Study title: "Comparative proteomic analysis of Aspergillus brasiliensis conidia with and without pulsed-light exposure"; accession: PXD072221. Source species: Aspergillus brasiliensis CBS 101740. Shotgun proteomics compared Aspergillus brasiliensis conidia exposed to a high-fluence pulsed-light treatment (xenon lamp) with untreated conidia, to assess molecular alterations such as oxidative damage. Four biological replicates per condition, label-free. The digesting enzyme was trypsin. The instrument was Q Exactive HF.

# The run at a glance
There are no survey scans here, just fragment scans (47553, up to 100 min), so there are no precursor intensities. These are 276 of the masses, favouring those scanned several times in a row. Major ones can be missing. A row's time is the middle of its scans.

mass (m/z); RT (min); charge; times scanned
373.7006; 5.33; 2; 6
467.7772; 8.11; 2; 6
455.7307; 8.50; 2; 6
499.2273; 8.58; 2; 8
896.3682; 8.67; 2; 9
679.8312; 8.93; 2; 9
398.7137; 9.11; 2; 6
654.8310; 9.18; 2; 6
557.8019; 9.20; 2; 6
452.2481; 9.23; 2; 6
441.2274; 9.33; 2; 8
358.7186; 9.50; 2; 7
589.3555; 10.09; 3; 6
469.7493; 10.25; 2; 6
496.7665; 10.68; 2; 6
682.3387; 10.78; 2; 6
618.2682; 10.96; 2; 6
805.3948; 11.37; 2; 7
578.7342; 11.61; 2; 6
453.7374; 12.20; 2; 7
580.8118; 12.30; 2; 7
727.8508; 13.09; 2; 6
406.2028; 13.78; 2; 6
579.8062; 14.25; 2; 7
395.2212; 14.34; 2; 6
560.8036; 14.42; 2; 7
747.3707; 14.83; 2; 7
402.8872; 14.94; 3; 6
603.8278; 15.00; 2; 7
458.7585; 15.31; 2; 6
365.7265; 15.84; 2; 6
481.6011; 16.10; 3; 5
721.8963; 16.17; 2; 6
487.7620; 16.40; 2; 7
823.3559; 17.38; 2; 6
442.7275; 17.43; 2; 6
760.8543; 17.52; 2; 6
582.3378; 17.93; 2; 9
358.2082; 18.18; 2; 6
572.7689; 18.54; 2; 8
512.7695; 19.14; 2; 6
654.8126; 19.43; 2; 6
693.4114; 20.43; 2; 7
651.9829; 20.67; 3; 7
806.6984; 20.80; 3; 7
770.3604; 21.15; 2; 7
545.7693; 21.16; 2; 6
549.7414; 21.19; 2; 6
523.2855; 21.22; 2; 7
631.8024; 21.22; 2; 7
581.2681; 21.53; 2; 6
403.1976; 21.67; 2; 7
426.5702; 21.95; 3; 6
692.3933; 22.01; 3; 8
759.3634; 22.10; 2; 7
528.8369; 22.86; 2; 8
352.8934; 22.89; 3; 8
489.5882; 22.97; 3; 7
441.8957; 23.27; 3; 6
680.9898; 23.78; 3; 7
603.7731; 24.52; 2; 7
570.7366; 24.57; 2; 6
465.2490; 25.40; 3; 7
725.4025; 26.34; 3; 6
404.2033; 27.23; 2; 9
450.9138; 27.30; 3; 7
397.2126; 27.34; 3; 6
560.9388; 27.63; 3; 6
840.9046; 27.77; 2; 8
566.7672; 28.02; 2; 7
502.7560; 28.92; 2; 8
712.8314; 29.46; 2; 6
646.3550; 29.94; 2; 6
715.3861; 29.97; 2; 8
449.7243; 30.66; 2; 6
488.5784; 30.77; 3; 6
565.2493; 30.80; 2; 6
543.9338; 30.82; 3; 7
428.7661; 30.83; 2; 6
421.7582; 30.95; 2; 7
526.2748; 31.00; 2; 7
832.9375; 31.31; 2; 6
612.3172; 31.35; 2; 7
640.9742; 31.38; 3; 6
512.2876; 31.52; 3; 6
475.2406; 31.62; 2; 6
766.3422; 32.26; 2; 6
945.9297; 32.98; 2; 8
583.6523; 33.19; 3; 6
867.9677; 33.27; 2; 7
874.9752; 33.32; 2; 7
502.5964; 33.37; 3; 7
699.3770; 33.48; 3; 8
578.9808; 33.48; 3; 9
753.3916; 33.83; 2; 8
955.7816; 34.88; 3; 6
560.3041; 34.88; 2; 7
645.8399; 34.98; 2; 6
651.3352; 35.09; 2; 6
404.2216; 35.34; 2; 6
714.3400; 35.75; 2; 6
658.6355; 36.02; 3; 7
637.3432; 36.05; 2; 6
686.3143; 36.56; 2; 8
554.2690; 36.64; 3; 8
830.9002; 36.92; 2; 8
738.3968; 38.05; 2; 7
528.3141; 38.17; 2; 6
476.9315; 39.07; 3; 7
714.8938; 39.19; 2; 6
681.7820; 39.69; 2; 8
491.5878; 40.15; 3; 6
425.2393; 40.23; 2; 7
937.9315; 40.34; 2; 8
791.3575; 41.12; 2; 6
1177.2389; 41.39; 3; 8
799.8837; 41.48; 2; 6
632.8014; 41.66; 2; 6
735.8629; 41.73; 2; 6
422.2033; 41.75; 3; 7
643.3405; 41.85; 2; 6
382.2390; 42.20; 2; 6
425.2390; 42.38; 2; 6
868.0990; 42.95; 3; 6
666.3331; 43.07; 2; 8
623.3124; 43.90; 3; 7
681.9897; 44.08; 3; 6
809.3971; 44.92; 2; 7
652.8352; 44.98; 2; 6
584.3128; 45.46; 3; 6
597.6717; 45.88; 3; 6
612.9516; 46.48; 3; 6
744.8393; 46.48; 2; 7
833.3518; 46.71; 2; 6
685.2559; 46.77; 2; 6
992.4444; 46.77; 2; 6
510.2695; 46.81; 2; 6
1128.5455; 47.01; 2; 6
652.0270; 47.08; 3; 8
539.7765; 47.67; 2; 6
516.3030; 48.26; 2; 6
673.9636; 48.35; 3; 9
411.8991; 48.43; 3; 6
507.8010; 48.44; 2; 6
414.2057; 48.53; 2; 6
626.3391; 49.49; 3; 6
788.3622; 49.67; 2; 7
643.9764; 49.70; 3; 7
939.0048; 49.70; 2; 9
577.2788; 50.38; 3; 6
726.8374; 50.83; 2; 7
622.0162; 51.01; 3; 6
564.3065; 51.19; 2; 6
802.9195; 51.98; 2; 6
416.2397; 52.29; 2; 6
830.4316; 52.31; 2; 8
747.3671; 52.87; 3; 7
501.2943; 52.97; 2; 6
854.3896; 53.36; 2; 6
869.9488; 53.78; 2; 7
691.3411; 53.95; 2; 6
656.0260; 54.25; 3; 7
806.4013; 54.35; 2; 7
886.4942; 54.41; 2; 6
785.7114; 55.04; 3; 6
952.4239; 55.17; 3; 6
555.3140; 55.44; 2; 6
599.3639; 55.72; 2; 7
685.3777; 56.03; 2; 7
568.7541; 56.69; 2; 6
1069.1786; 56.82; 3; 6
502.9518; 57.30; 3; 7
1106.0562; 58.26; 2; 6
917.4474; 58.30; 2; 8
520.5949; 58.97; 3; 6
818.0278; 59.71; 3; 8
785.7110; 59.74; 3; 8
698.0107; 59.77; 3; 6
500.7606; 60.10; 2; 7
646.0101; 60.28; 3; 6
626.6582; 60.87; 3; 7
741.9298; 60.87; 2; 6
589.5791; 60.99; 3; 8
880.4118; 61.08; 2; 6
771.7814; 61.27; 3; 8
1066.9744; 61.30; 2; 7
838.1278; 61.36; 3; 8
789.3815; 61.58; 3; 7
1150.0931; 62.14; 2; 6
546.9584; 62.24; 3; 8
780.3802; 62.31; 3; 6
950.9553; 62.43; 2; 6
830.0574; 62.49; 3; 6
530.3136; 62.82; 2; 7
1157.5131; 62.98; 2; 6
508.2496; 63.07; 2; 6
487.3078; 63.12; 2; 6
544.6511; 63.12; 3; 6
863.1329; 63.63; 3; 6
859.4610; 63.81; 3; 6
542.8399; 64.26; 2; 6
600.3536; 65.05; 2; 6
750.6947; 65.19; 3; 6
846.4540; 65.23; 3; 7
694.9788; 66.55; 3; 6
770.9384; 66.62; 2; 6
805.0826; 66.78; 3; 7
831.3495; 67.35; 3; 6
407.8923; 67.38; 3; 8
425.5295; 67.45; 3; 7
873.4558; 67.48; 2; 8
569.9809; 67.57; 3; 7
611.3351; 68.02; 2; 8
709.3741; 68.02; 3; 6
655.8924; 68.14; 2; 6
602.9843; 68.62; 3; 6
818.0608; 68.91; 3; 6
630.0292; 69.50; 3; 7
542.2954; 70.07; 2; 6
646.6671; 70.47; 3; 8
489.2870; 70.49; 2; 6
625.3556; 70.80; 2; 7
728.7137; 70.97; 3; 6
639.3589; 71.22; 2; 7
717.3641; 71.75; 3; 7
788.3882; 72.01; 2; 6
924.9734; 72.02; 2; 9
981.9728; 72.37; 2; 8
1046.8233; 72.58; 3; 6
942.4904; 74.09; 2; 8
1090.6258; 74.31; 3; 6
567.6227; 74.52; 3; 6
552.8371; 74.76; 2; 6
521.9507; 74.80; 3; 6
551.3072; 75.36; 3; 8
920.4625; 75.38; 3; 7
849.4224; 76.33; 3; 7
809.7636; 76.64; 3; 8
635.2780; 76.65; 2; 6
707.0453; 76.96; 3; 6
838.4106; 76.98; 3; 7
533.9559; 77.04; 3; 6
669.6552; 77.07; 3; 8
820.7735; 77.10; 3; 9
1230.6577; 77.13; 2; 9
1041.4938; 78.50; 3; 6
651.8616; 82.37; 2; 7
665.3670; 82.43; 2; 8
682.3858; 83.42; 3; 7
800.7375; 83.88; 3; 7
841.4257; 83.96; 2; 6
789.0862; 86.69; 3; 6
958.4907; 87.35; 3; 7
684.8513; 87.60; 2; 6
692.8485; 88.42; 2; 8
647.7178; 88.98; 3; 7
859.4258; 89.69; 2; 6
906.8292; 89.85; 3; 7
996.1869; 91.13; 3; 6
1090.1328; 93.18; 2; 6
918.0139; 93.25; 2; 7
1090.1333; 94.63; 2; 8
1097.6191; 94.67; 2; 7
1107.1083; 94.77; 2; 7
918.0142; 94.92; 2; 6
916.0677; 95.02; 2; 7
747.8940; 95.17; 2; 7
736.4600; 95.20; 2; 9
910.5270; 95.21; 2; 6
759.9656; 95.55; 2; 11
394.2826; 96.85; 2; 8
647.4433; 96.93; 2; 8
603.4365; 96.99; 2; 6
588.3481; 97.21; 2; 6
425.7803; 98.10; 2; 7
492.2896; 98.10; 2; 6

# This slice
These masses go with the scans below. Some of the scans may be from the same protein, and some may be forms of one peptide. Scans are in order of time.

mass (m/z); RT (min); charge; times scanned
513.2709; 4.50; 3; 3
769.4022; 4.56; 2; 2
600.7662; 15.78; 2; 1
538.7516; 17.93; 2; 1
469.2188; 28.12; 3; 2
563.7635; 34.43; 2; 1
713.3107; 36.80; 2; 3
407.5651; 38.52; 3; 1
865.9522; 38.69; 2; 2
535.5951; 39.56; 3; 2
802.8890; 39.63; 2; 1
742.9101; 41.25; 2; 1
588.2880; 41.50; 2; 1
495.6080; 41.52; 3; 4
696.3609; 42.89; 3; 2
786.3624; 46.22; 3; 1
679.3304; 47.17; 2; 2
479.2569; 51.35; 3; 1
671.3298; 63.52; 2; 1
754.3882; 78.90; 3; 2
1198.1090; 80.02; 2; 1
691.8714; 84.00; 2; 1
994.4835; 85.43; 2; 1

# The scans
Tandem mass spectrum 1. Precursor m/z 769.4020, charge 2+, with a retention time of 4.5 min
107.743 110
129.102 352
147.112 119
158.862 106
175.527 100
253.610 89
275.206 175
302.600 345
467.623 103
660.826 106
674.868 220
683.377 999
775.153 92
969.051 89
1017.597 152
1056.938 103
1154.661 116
Peak assignments:
  147.11 y1
  275.21 y2
  1017.60 y9
  1154.66 y10
  683.38 y12 2+
  129.10 y1-H2O
  674.87 y12-NH3 2+
Likeliest peptide: GDPNHDKEVASLKK
How sure: 90%
Other candidates: none in contention

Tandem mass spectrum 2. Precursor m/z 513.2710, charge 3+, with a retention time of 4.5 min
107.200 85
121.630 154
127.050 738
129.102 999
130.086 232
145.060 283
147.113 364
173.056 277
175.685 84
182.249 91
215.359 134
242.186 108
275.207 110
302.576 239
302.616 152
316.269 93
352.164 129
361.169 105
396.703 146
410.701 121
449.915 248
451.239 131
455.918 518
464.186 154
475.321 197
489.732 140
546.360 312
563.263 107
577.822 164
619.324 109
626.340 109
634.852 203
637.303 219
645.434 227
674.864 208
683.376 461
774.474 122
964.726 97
The same neutral mass as scan 1, in a different charge state and at about the same time. The peaks in common include scan 1's y1, y2 and y12 2+.
Peak assignments:
  147.11 y1
  275.21 y2
  475.32 y4
  546.36 y5
  645.43 y6
  774.47 y7
  577.82 y10 2+
  634.85 y11 2+
  683.38 y12 2+
  455.92 y12 3+
  173.06 b2
  129.10 y1-H2O
  130.09 y1-NH3
  626.34 y11-NH3 2+
  674.86 y12-NH3 2+
  145.06 a2
  464.19 internal DPNH
Likeliest peptide: GDPNHDKEVASLKK
How sure: 99%
Other candidates: none in contention

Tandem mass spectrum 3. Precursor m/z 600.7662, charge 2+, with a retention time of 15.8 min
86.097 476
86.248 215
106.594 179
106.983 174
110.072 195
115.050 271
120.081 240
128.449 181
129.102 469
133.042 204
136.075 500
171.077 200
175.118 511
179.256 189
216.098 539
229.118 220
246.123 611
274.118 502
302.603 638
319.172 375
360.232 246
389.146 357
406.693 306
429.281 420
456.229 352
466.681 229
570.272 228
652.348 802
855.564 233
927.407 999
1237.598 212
Peak assignments:
  175.12 y1
  319.17 y3
  456.23 y4
  652.35 y6
  406.69 y7 2+
  927.41 y8
  274.12 b2
  389.15 b3
  246.12 a2
  110.07 imm(H)
  133.04 imm(C(cam))
Likeliest peptide: SWDC(cam)PVHGSR
How sure: 99%
Other candidates: none in contention

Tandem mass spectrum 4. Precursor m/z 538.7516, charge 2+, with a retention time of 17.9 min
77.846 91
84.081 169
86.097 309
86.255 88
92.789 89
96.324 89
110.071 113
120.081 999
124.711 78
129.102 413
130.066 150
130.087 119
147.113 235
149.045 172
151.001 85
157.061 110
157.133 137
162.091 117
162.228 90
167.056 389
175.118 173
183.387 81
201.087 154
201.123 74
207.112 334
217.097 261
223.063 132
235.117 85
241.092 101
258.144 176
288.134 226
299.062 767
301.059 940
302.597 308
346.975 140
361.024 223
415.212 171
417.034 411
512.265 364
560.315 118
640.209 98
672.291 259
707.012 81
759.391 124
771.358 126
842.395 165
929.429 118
Peak assignments:
  147.11 y1
  415.21 y3
  512.27 y4
  672.29 y5
  771.36 y6
  842.40 y7
  929.43 y8
  129.10 y1-H2O
  130.09 y1-NH3
  217.10 b2-H2O
  288.13 b3-H2O
  207.11 a2
  258.14 internal SAV
  84.08 imm(K-NH3)
  110.07 imm(H)
  120.08 imm(F)
Likeliest peptide: FSAVC(cam)PHMK
How sure: 90%
Other candidates: none in contention

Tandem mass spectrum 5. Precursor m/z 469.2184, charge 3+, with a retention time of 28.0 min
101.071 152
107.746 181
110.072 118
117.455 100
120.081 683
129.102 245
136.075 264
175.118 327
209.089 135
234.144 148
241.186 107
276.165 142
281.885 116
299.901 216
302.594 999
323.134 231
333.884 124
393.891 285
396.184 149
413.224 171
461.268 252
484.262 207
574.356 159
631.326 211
Peak assignments:
  175.12 y1
  276.17 y2
  413.22 y3
  484.26 y4
  631.33 y5
  396.18 y6 2+
  209.09 b2-NH3
  323.13 b3-NH3
  101.07 a1
  110.07 imm(H)
  120.08 imm(F)
Likeliest peptide: QPNFQC(cam)FAHTR
How sure: 99%
Other candidates: none in contention

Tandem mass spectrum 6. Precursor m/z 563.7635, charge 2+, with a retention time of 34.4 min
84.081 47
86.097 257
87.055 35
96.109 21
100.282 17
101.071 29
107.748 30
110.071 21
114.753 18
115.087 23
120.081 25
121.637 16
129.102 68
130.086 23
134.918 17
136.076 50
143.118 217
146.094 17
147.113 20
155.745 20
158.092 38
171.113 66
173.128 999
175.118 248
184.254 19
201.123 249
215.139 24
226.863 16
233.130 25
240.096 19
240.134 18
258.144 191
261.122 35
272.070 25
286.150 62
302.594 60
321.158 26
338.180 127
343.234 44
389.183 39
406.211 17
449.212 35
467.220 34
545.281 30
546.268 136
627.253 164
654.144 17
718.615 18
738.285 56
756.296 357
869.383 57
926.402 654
Peak assignments:
  175.12 y1
  338.18 y2
  467.22 y3
  627.25 y4
  756.30 y5
  869.38 y6
  926.40 y7
  201.12 b2
  258.14 b3
  158.09 y1-NH3
  321.16 y2-NH3
  449.21 y3-H2O
  738.29 y5-H2O
  240.13 b3-H2O
  173.13 a2
  143.12 internal LG-CO
  171.11 internal LG
  86.10 imm(L/I)
  136.08 imm(Y)
Likeliest peptide: SLGIEC(cam)EYR
How sure: 99%
Other candidates: none in contention

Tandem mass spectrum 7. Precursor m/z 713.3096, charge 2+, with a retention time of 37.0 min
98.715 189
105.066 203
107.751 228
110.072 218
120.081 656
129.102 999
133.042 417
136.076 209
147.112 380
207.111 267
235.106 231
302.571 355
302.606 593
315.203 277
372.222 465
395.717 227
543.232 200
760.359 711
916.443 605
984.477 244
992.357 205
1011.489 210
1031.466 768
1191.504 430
Peak assignments:
  147.11 y1
  315.20 y3
  372.22 y4
  760.36 y7
  916.44 y9
  1031.47 y10
  1191.50 y11
  235.11 b2
  129.10 y1-H2O
  207.11 a2
  120.08 imm(F)
  133.04 imm(C(cam))
Likeliest peptide: FSC(cam)DGVC(cam)VEGPAK
How sure: 99%
Other candidates: none in contention

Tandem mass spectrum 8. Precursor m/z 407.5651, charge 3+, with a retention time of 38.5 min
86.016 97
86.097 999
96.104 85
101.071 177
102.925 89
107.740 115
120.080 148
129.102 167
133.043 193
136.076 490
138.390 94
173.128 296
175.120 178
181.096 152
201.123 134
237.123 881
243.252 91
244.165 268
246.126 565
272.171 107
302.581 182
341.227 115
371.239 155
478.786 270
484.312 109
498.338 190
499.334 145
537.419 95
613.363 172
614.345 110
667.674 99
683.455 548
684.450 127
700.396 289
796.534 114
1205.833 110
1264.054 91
Peak assignments:
  244.17 y2
  499.33 y4
  683.46 y6
  796.53 y7
  478.79 y8 2+
  129.10 y1-H2O
  237.12 a2
  341.23 internal AIR
  86.10 imm(L/I)
  133.04 imm(C(cam))
  136.08 imm(Y)
Likeliest peptide: TYC(cam)IAIRVPK
How sure: 90%
Other candidates: none in contention

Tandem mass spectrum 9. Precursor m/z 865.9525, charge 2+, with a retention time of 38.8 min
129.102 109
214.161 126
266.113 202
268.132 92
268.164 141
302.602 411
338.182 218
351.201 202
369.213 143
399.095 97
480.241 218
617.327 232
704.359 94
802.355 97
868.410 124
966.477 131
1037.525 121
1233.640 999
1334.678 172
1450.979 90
Peak assignments:
  704.36 y6
  966.48 y8
  1037.53 y9
  1233.64 y11
  617.33 y11 2+
  1334.68 y12
  129.10 y1-H2O
  266.11 b3-H2O
  480.24 b5-H2O
  268.16 internal GPL
  369.21 internal GPLT
Likeliest peptide: EGPLTPVAVYKDEQGK
How sure: 90%
Other candidates: none in contention

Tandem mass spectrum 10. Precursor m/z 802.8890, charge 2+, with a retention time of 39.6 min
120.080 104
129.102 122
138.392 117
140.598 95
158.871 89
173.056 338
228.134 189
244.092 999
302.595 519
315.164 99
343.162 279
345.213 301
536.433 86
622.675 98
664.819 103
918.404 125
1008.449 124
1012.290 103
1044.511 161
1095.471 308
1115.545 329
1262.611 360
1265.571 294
Peak assignments:
  345.21 y3
  1044.51 y9
  1115.55 y10
  1262.61 y11
  173.06 b2
  244.09 b3
  343.16 b4
  129.10 y1-H2O
  315.16 a4
  228.13 internal GAV
  120.08 imm(F)
Likeliest peptide: DGAVFADQATFHPTK
How sure: 90%
Other candidates: none in contention

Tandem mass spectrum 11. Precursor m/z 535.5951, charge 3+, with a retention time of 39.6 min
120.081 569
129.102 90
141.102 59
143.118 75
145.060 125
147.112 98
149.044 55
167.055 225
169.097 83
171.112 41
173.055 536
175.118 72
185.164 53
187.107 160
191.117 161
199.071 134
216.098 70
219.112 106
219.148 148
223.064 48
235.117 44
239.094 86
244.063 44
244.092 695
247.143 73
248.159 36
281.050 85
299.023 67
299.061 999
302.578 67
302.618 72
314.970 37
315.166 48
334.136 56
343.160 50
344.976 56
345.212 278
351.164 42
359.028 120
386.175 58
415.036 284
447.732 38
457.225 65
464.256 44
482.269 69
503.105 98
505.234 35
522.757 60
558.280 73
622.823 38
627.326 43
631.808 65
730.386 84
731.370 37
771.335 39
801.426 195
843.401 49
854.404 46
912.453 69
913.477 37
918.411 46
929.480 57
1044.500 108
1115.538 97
Same neutral mass as scan 10, in a different charge state and at about the same time. Shared peaks include that scan's b2, b3, b4, y3, y9 and y10.
Peak assignments:
  147.11 y1
  248.16 y2
  345.21 y3
  482.27 y4
  730.39 y6
  801.43 y7
  929.48 y8
  1044.50 y9
  522.76 y9 2+
  1115.54 y10
  558.28 y10 2+
  631.81 y11 2+
  173.06 b2
  244.09 b3
  343.16 b4
  129.10 y1-H2O
  464.26 y4-H2O
  912.45 y8-NH3
  145.06 a2
  216.10 a3
  315.17 a4
  143.12 internal AV-CO
  171.11 internal AV
  191.12 internal FA-CO
  219.11 internal FA
  219.15 internal VF-CO
  235.12 internal HP
  247.14 internal VF
  334.14 internal FAD
  120.08 imm(F)
Likeliest peptide: DGAVFADQATFHPTK
How sure: 99%
Other candidates: none in contention

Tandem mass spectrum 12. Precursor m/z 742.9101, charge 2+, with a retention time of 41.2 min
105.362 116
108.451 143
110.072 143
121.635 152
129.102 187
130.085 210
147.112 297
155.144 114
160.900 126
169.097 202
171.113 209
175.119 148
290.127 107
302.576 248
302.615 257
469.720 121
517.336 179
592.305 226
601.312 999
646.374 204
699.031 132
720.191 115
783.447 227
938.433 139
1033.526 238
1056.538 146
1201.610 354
Peak assignments:
  147.11 y1
  517.34 y5
  646.37 y6
  783.45 y7
  1033.53 y9
  1201.61 y11
  601.31 y11 2+
  171.11 b2
  129.10 y1-H2O
  130.09 y1-NH3
  592.31 y11-H2O 2+
  169.10 internal PA
  110.07 imm(H)
Likeliest peptide: LGLPASYHEGLTVK
How sure: 99%
Other candidates: none in contention

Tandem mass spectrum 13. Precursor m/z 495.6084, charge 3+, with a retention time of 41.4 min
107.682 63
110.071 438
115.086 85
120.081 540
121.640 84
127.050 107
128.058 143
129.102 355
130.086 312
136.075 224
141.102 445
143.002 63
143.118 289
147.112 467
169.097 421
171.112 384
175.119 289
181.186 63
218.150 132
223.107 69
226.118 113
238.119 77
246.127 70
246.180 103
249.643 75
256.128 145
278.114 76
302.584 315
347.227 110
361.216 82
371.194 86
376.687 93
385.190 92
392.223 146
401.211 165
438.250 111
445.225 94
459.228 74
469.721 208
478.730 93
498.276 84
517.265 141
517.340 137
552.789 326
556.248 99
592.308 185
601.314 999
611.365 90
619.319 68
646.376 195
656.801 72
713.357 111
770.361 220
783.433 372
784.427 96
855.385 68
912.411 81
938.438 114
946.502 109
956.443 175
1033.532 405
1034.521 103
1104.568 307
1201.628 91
Same neutral mass as scan 12, at another charge and at about the same time. The peaks in common include scan 12's b2, y1, y5, y6, y7, y9, y11 and y11 2+.
Peak assignments:
  147.11 y1
  246.18 y2
  347.23 y3
  517.34 y5
  646.38 y6
  783.43 y7
  392.22 y7 2+
  946.50 y8
  1033.53 y9
  517.27 y9 2+
  1104.57 y10
  552.79 y10 2+
  1201.63 y11
  601.31 y11 2+
  401.21 y11 3+
  171.11 b2
  129.10 y1-H2O
  130.09 y1-NH3
  592.31 y11-H2O 2+
  143.12 a2
  141.10 internal PA-CO
  169.10 internal PA
  238.12 internal PAS-H2O
  256.13 internal PAS
  556.25 internal PASYH
  110.07 imm(H)
  136.08 imm(Y)
Likeliest peptide: LGLPASYHEGLTVK
How sure: 99%
Other candidates: none in contention

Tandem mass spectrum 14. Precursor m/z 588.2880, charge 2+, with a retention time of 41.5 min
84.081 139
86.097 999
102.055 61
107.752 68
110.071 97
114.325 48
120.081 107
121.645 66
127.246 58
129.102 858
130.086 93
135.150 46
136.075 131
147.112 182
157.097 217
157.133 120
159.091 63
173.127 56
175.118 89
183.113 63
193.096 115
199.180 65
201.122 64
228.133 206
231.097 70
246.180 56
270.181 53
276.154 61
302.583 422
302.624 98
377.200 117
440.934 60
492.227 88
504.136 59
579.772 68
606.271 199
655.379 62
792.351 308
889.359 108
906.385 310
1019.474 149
Peak assignments:
  147.11 y1
  276.15 y2
  377.20 y3
  492.23 y4
  606.27 y5
  792.35 y6
  906.39 y7
  1019.47 y8
  157.10 b2
  270.18 b3
  130.09 y1-NH3
  889.36 y7-NH3
  129.10 a2
  579.77 p-NH3 2+
  228.13 internal LN
  231.10 internal TE
  84.08 imm(K-NH3)
  86.10 imm(L/I)
  102.06 imm(E)
  159.09 imm(W)
Likeliest peptide: GVLNWNDTEK
How sure: 99%
Other candidates: none in contention

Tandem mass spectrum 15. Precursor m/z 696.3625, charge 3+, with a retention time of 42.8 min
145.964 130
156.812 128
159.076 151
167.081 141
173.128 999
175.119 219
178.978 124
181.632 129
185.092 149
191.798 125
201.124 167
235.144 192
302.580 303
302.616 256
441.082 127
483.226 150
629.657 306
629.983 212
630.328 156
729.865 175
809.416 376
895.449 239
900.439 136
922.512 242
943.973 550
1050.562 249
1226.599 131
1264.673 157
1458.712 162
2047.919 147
Peak assignments:
  175.12 y1
  809.42 y6
  922.51 y7
  1050.56 y8
  1264.67 y10
  1458.71 y12
  729.87 y12 2+
  895.45 y15 2+
  943.97 y16 2+
  629.66 y16 3+
  201.12 b2
  173.13 a2
  167.08 internal PS-H2O
  185.09 internal PS
Likeliest peptide: SLPSMLGHDVQINTQYKR
How sure: 90%
Other candidates: none in contention

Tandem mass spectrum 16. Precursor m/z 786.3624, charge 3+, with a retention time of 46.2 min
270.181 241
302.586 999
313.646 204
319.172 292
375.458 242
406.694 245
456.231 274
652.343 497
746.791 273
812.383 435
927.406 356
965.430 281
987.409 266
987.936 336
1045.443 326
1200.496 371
Compared with scan 3, the neutral mass is about 1156.55 Da heavier. The peaks in common include that scan's y3, y4, y7 2+ and y8.
Peak assignments:
  319.17 y3
  456.23 y4
  812.38 y7
  406.69 y7 2+
  927.41 y8
  270.18 b3
Likeliest peptide: GVLNWNDTEKSWDC(cam)PVHGSR
How sure: 90%
Other candidates: none in contention

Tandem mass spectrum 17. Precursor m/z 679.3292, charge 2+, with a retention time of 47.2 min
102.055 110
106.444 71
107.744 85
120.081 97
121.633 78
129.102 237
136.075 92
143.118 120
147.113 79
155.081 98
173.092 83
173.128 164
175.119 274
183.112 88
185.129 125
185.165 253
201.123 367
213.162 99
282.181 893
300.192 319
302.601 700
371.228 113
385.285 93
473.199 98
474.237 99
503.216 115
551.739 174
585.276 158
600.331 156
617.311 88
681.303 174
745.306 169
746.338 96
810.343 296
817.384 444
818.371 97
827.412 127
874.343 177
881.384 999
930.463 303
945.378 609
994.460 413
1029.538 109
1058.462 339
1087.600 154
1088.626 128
Peak assignments:
  175.12 y1
  745.31 y5
  874.34 y6
  945.38 y7
  473.20 y7 2+
  1058.46 y8
  201.12 b2
  300.19 b3
  681.30 y5-CH4SO
  810.34 y6-CH4SO
  881.38 y7-CH4SO
  994.46 y8-CH4SO
  183.11 b2-H2O
  282.18 b3-H2O
  173.13 a2
  371.23 internal SVIA
  102.06 imm(E)
  120.08 imm(F)
Likeliest peptide: LSVIAEM(ox)EFM(ox)R
How sure: 99%
Other candidates: none in contention

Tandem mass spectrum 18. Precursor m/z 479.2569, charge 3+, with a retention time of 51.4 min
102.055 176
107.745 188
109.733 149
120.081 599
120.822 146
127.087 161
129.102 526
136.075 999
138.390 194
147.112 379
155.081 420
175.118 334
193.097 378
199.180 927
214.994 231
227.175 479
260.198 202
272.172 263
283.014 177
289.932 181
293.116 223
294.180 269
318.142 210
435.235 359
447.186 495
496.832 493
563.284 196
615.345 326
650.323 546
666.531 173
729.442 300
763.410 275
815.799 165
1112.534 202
Peak assignments:
  175.12 y1
  272.17 y2
  435.24 y3
  650.32 y5
  763.41 y6
  1112.53 y9
  227.18 b2
  199.18 a2
  127.09 internal PG-CO
  155.08 internal PG
  318.14 internal PGY
  447.19 internal PGYE
  102.06 imm(E)
  136.08 imm(Y)
Likeliest peptide: ILPGYEISQYPR
How sure: 99%
Other candidates: none in contention

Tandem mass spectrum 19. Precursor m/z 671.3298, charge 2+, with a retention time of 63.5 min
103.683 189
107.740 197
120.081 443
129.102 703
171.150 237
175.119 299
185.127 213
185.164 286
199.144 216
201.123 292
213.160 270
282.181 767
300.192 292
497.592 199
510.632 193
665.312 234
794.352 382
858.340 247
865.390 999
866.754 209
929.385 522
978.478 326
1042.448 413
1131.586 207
Relative to scan 17, the neutral mass is about 16.00 Da lighter. Shared peaks include scan 17's b2, b3 and y1. Shifted by that mass: scan 17's y6 to 858.34, y7 to 929.39.
Peak assignments:
  175.12 y1
  858.34 y6
  929.39 y7
  201.12 b2
  300.19 b3
  794.35 y6-CH4SO
  865.39 y7-CH4SO
  282.18 b3-H2O
  120.08 imm(F)
Likeliest peptide: LSVIAEM(ox)EFMR
How sure: 75%
Other candidates: LSVIAEMEFM(ox)R [25%]
Too few site-determining ions to place the modification firmly.

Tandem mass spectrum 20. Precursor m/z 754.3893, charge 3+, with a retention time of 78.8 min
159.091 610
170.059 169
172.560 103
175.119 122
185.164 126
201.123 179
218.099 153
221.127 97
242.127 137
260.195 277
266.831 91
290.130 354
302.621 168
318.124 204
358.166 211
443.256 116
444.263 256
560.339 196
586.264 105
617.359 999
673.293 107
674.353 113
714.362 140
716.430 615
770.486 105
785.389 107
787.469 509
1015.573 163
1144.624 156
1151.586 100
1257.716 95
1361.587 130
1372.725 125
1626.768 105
Peak assignments:
  260.20 y2
  560.34 y6
  617.36 y7
  716.43 y8
  787.47 y9
  1015.57 y11
  1144.62 y12
  1257.72 y13
  1372.73 y14
  318.12 b2
  1361.59 b11
  1626.77 b14-H2O
  290.13 a2
  159.09 imm(W)
Likeliest peptide: WMQSDIKDIEDLAVGSGGVIK
How sure: 99%
Other candidates: none in contention

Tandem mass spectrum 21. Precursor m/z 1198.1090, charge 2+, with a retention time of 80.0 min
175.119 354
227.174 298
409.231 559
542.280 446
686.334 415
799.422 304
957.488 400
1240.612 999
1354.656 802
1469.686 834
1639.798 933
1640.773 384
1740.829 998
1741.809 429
Peak assignments:
  175.12 y1
  409.23 y3
  686.33 y5
  799.42 y6
  957.49 y8
  1240.61 y10
  1354.66 y11
  1469.69 y12
  1639.80 y14
  1740.83 y15
  227.17 b2
  542.28 b5
Likeliest peptide: LIADEITGIDNPWASLYNPHR
How sure: 99%
Other candidates: none in contention

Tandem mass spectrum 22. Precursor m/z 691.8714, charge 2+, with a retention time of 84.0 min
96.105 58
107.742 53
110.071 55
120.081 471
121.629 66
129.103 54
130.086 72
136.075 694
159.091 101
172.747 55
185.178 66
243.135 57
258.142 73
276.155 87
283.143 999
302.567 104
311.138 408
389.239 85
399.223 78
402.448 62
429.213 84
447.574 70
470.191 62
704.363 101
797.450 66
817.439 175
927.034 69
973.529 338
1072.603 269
Peak assignments:
  276.16 y2
  389.24 y3
  704.36 y5
  817.44 y6
  973.53 y8
  1072.60 y9
  311.14 b2
  129.10 y1-H2O
  130.09 y1-NH3
  258.14 y2-H2O
  283.14 a2
  243.14 internal LE
  399.22 internal GVLE
  429.21 internal LEW
  120.08 imm(F)
  136.08 imm(Y)
  159.09 imm(W)
Likeliest peptide: YFVGVLEWLEK
How sure: 99%
Other candidates: none in contention

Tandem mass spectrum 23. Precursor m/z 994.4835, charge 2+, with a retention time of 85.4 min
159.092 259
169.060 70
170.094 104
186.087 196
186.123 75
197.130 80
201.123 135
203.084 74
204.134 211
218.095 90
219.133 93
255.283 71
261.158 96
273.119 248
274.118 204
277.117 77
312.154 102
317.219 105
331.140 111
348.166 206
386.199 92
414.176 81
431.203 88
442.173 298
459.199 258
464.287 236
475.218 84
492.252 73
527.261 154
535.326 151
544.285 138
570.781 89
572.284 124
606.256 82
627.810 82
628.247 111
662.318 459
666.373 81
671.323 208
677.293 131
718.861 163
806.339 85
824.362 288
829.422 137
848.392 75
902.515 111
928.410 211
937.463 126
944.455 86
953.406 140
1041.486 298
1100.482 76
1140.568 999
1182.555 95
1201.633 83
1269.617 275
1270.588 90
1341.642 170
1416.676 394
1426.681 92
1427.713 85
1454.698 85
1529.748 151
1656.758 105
Peak assignments:
  204.13 y2
  317.22 y3
  464.29 y4
  535.33 y5
  666.37 y6
  829.42 y7
  944.46 y8
  1140.57 y10
  570.78 y10 2+
  1269.62 y11
  1416.68 y12
  1529.75 y13
  274.12 b2
  331.14 b3
  459.20 b4
  572.28 b5
  848.39 b7
  186.12 y2-H2O
  442.17 b4-NH3
  928.41 b8-NH3
  431.20 a4
  544.29 a5
  186.09 internal GQ
  197.13 internal PV
  203.08 internal MA
  261.16 internal IF
  273.12 internal SGQ
  277.12 internal FE
  312.15 internal PVD
  475.22 internal PVDY
  606.26 internal PVDYM
  677.29 internal PVDYMA
  159.09 imm(W)
Likeliest peptide: WSGQIFEPVDYMAFIGK
How sure: 99%
Other candidates: none in contention

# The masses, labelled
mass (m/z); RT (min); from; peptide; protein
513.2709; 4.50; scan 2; GDPNHDKEVASLKK; Rieske domain-containing protein (A0A1L9UKJ0)
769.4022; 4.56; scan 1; GDPNHDKEVASLKK; Rieske domain-containing protein (A0A1L9UKJ0)
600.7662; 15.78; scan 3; SWDC(cam)PVHGSR; Rieske domain-containing protein (A0A1L9UKJ0)
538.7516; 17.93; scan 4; FSAVC(cam)PHMK; Rieske domain-containing protein (A0A1L9UKJ0)
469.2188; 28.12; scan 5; QPNFQC(cam)FAHTR; Rieske domain-containing protein (A0A1L9UKJ0)
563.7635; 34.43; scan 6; SLGIEC(cam)EYR; Rieske domain-containing protein (A0A1L9UKJ0)
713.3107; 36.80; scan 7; FSC(cam)DGVC(cam)VEGPAK; Rieske domain-containing protein (A0A1L9UKJ0)
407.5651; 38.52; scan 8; TYC(cam)IAIRVPK; Rieske domain-containing protein (A0A1L9UKJ0)
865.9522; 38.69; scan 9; EGPLTPVAVYKDEQGK; Rieske domain-containing protein (A0A1L9UKJ0)
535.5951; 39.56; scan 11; DGAVFADQATFHPTK; Rieske domain-containing protein (A0A1L9UKJ0)
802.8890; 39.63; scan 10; DGAVFADQATFHPTK; Rieske domain-containing protein (A0A1L9UKJ0)
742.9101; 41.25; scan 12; LGLPASYHEGLTVK; Rieske domain-containing protein (A0A1L9UKJ0)
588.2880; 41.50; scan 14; GVLNWNDTEK; Rieske domain-containing protein (A0A1L9UKJ0)
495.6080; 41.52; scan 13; LGLPASYHEGLTVK; Rieske domain-containing protein (A0A1L9UKJ0)
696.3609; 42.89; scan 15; SLPSMLGHDVQINTQYKR; Rieske domain-containing protein (A0A1L9UKJ0)
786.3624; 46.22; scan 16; GVLNWNDTEKSWDC(cam)PVHGSR; Rieske domain-containing protein (A0A1L9UKJ0)
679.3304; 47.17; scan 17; LSVIAEM(ox)EFM(ox)R; Rieske domain-containing protein (A0A1L9UKJ0)
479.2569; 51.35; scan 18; ILPGYEISQYPR; Rieske domain-containing protein (A0A1L9UKJ0)
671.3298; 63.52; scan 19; LSVIAEM(ox)EFMR (site uncertain); Rieske domain-containing protein (A0A1L9UKJ0)
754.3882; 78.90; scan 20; WMQSDIKDIEDLAVGSGGVIK; Rieske domain-containing protein (A0A1L9UKJ0)
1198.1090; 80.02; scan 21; LIADEITGIDNPWASLYNPHR; Rieske domain-containing protein (A0A1L9UKJ0)
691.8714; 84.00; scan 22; YFVGVLEWLEK; Rieske domain-containing protein (A0A1L9UKJ0)
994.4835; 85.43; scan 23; WSGQIFEPVDYMAFIGK; Rieske domain-containing protein (A0A1L9UKJ0)

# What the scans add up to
- Scans 1, 2, 3, 4, 5, 6, 7, 8, 9, 10, 11, 12, 13, 14, 15, 16, 17, 18, 19, 20, 21, 22 and 23: 19 peptides of Rieske domain-containing protein (ASPBRDRAFT_43625, A0A1L9UKJ0). These scans cover residues 124-158, 166-179, 189-225, 261-281, 350-366, 393-413, 420-474 and 478-519 of its 539 residues.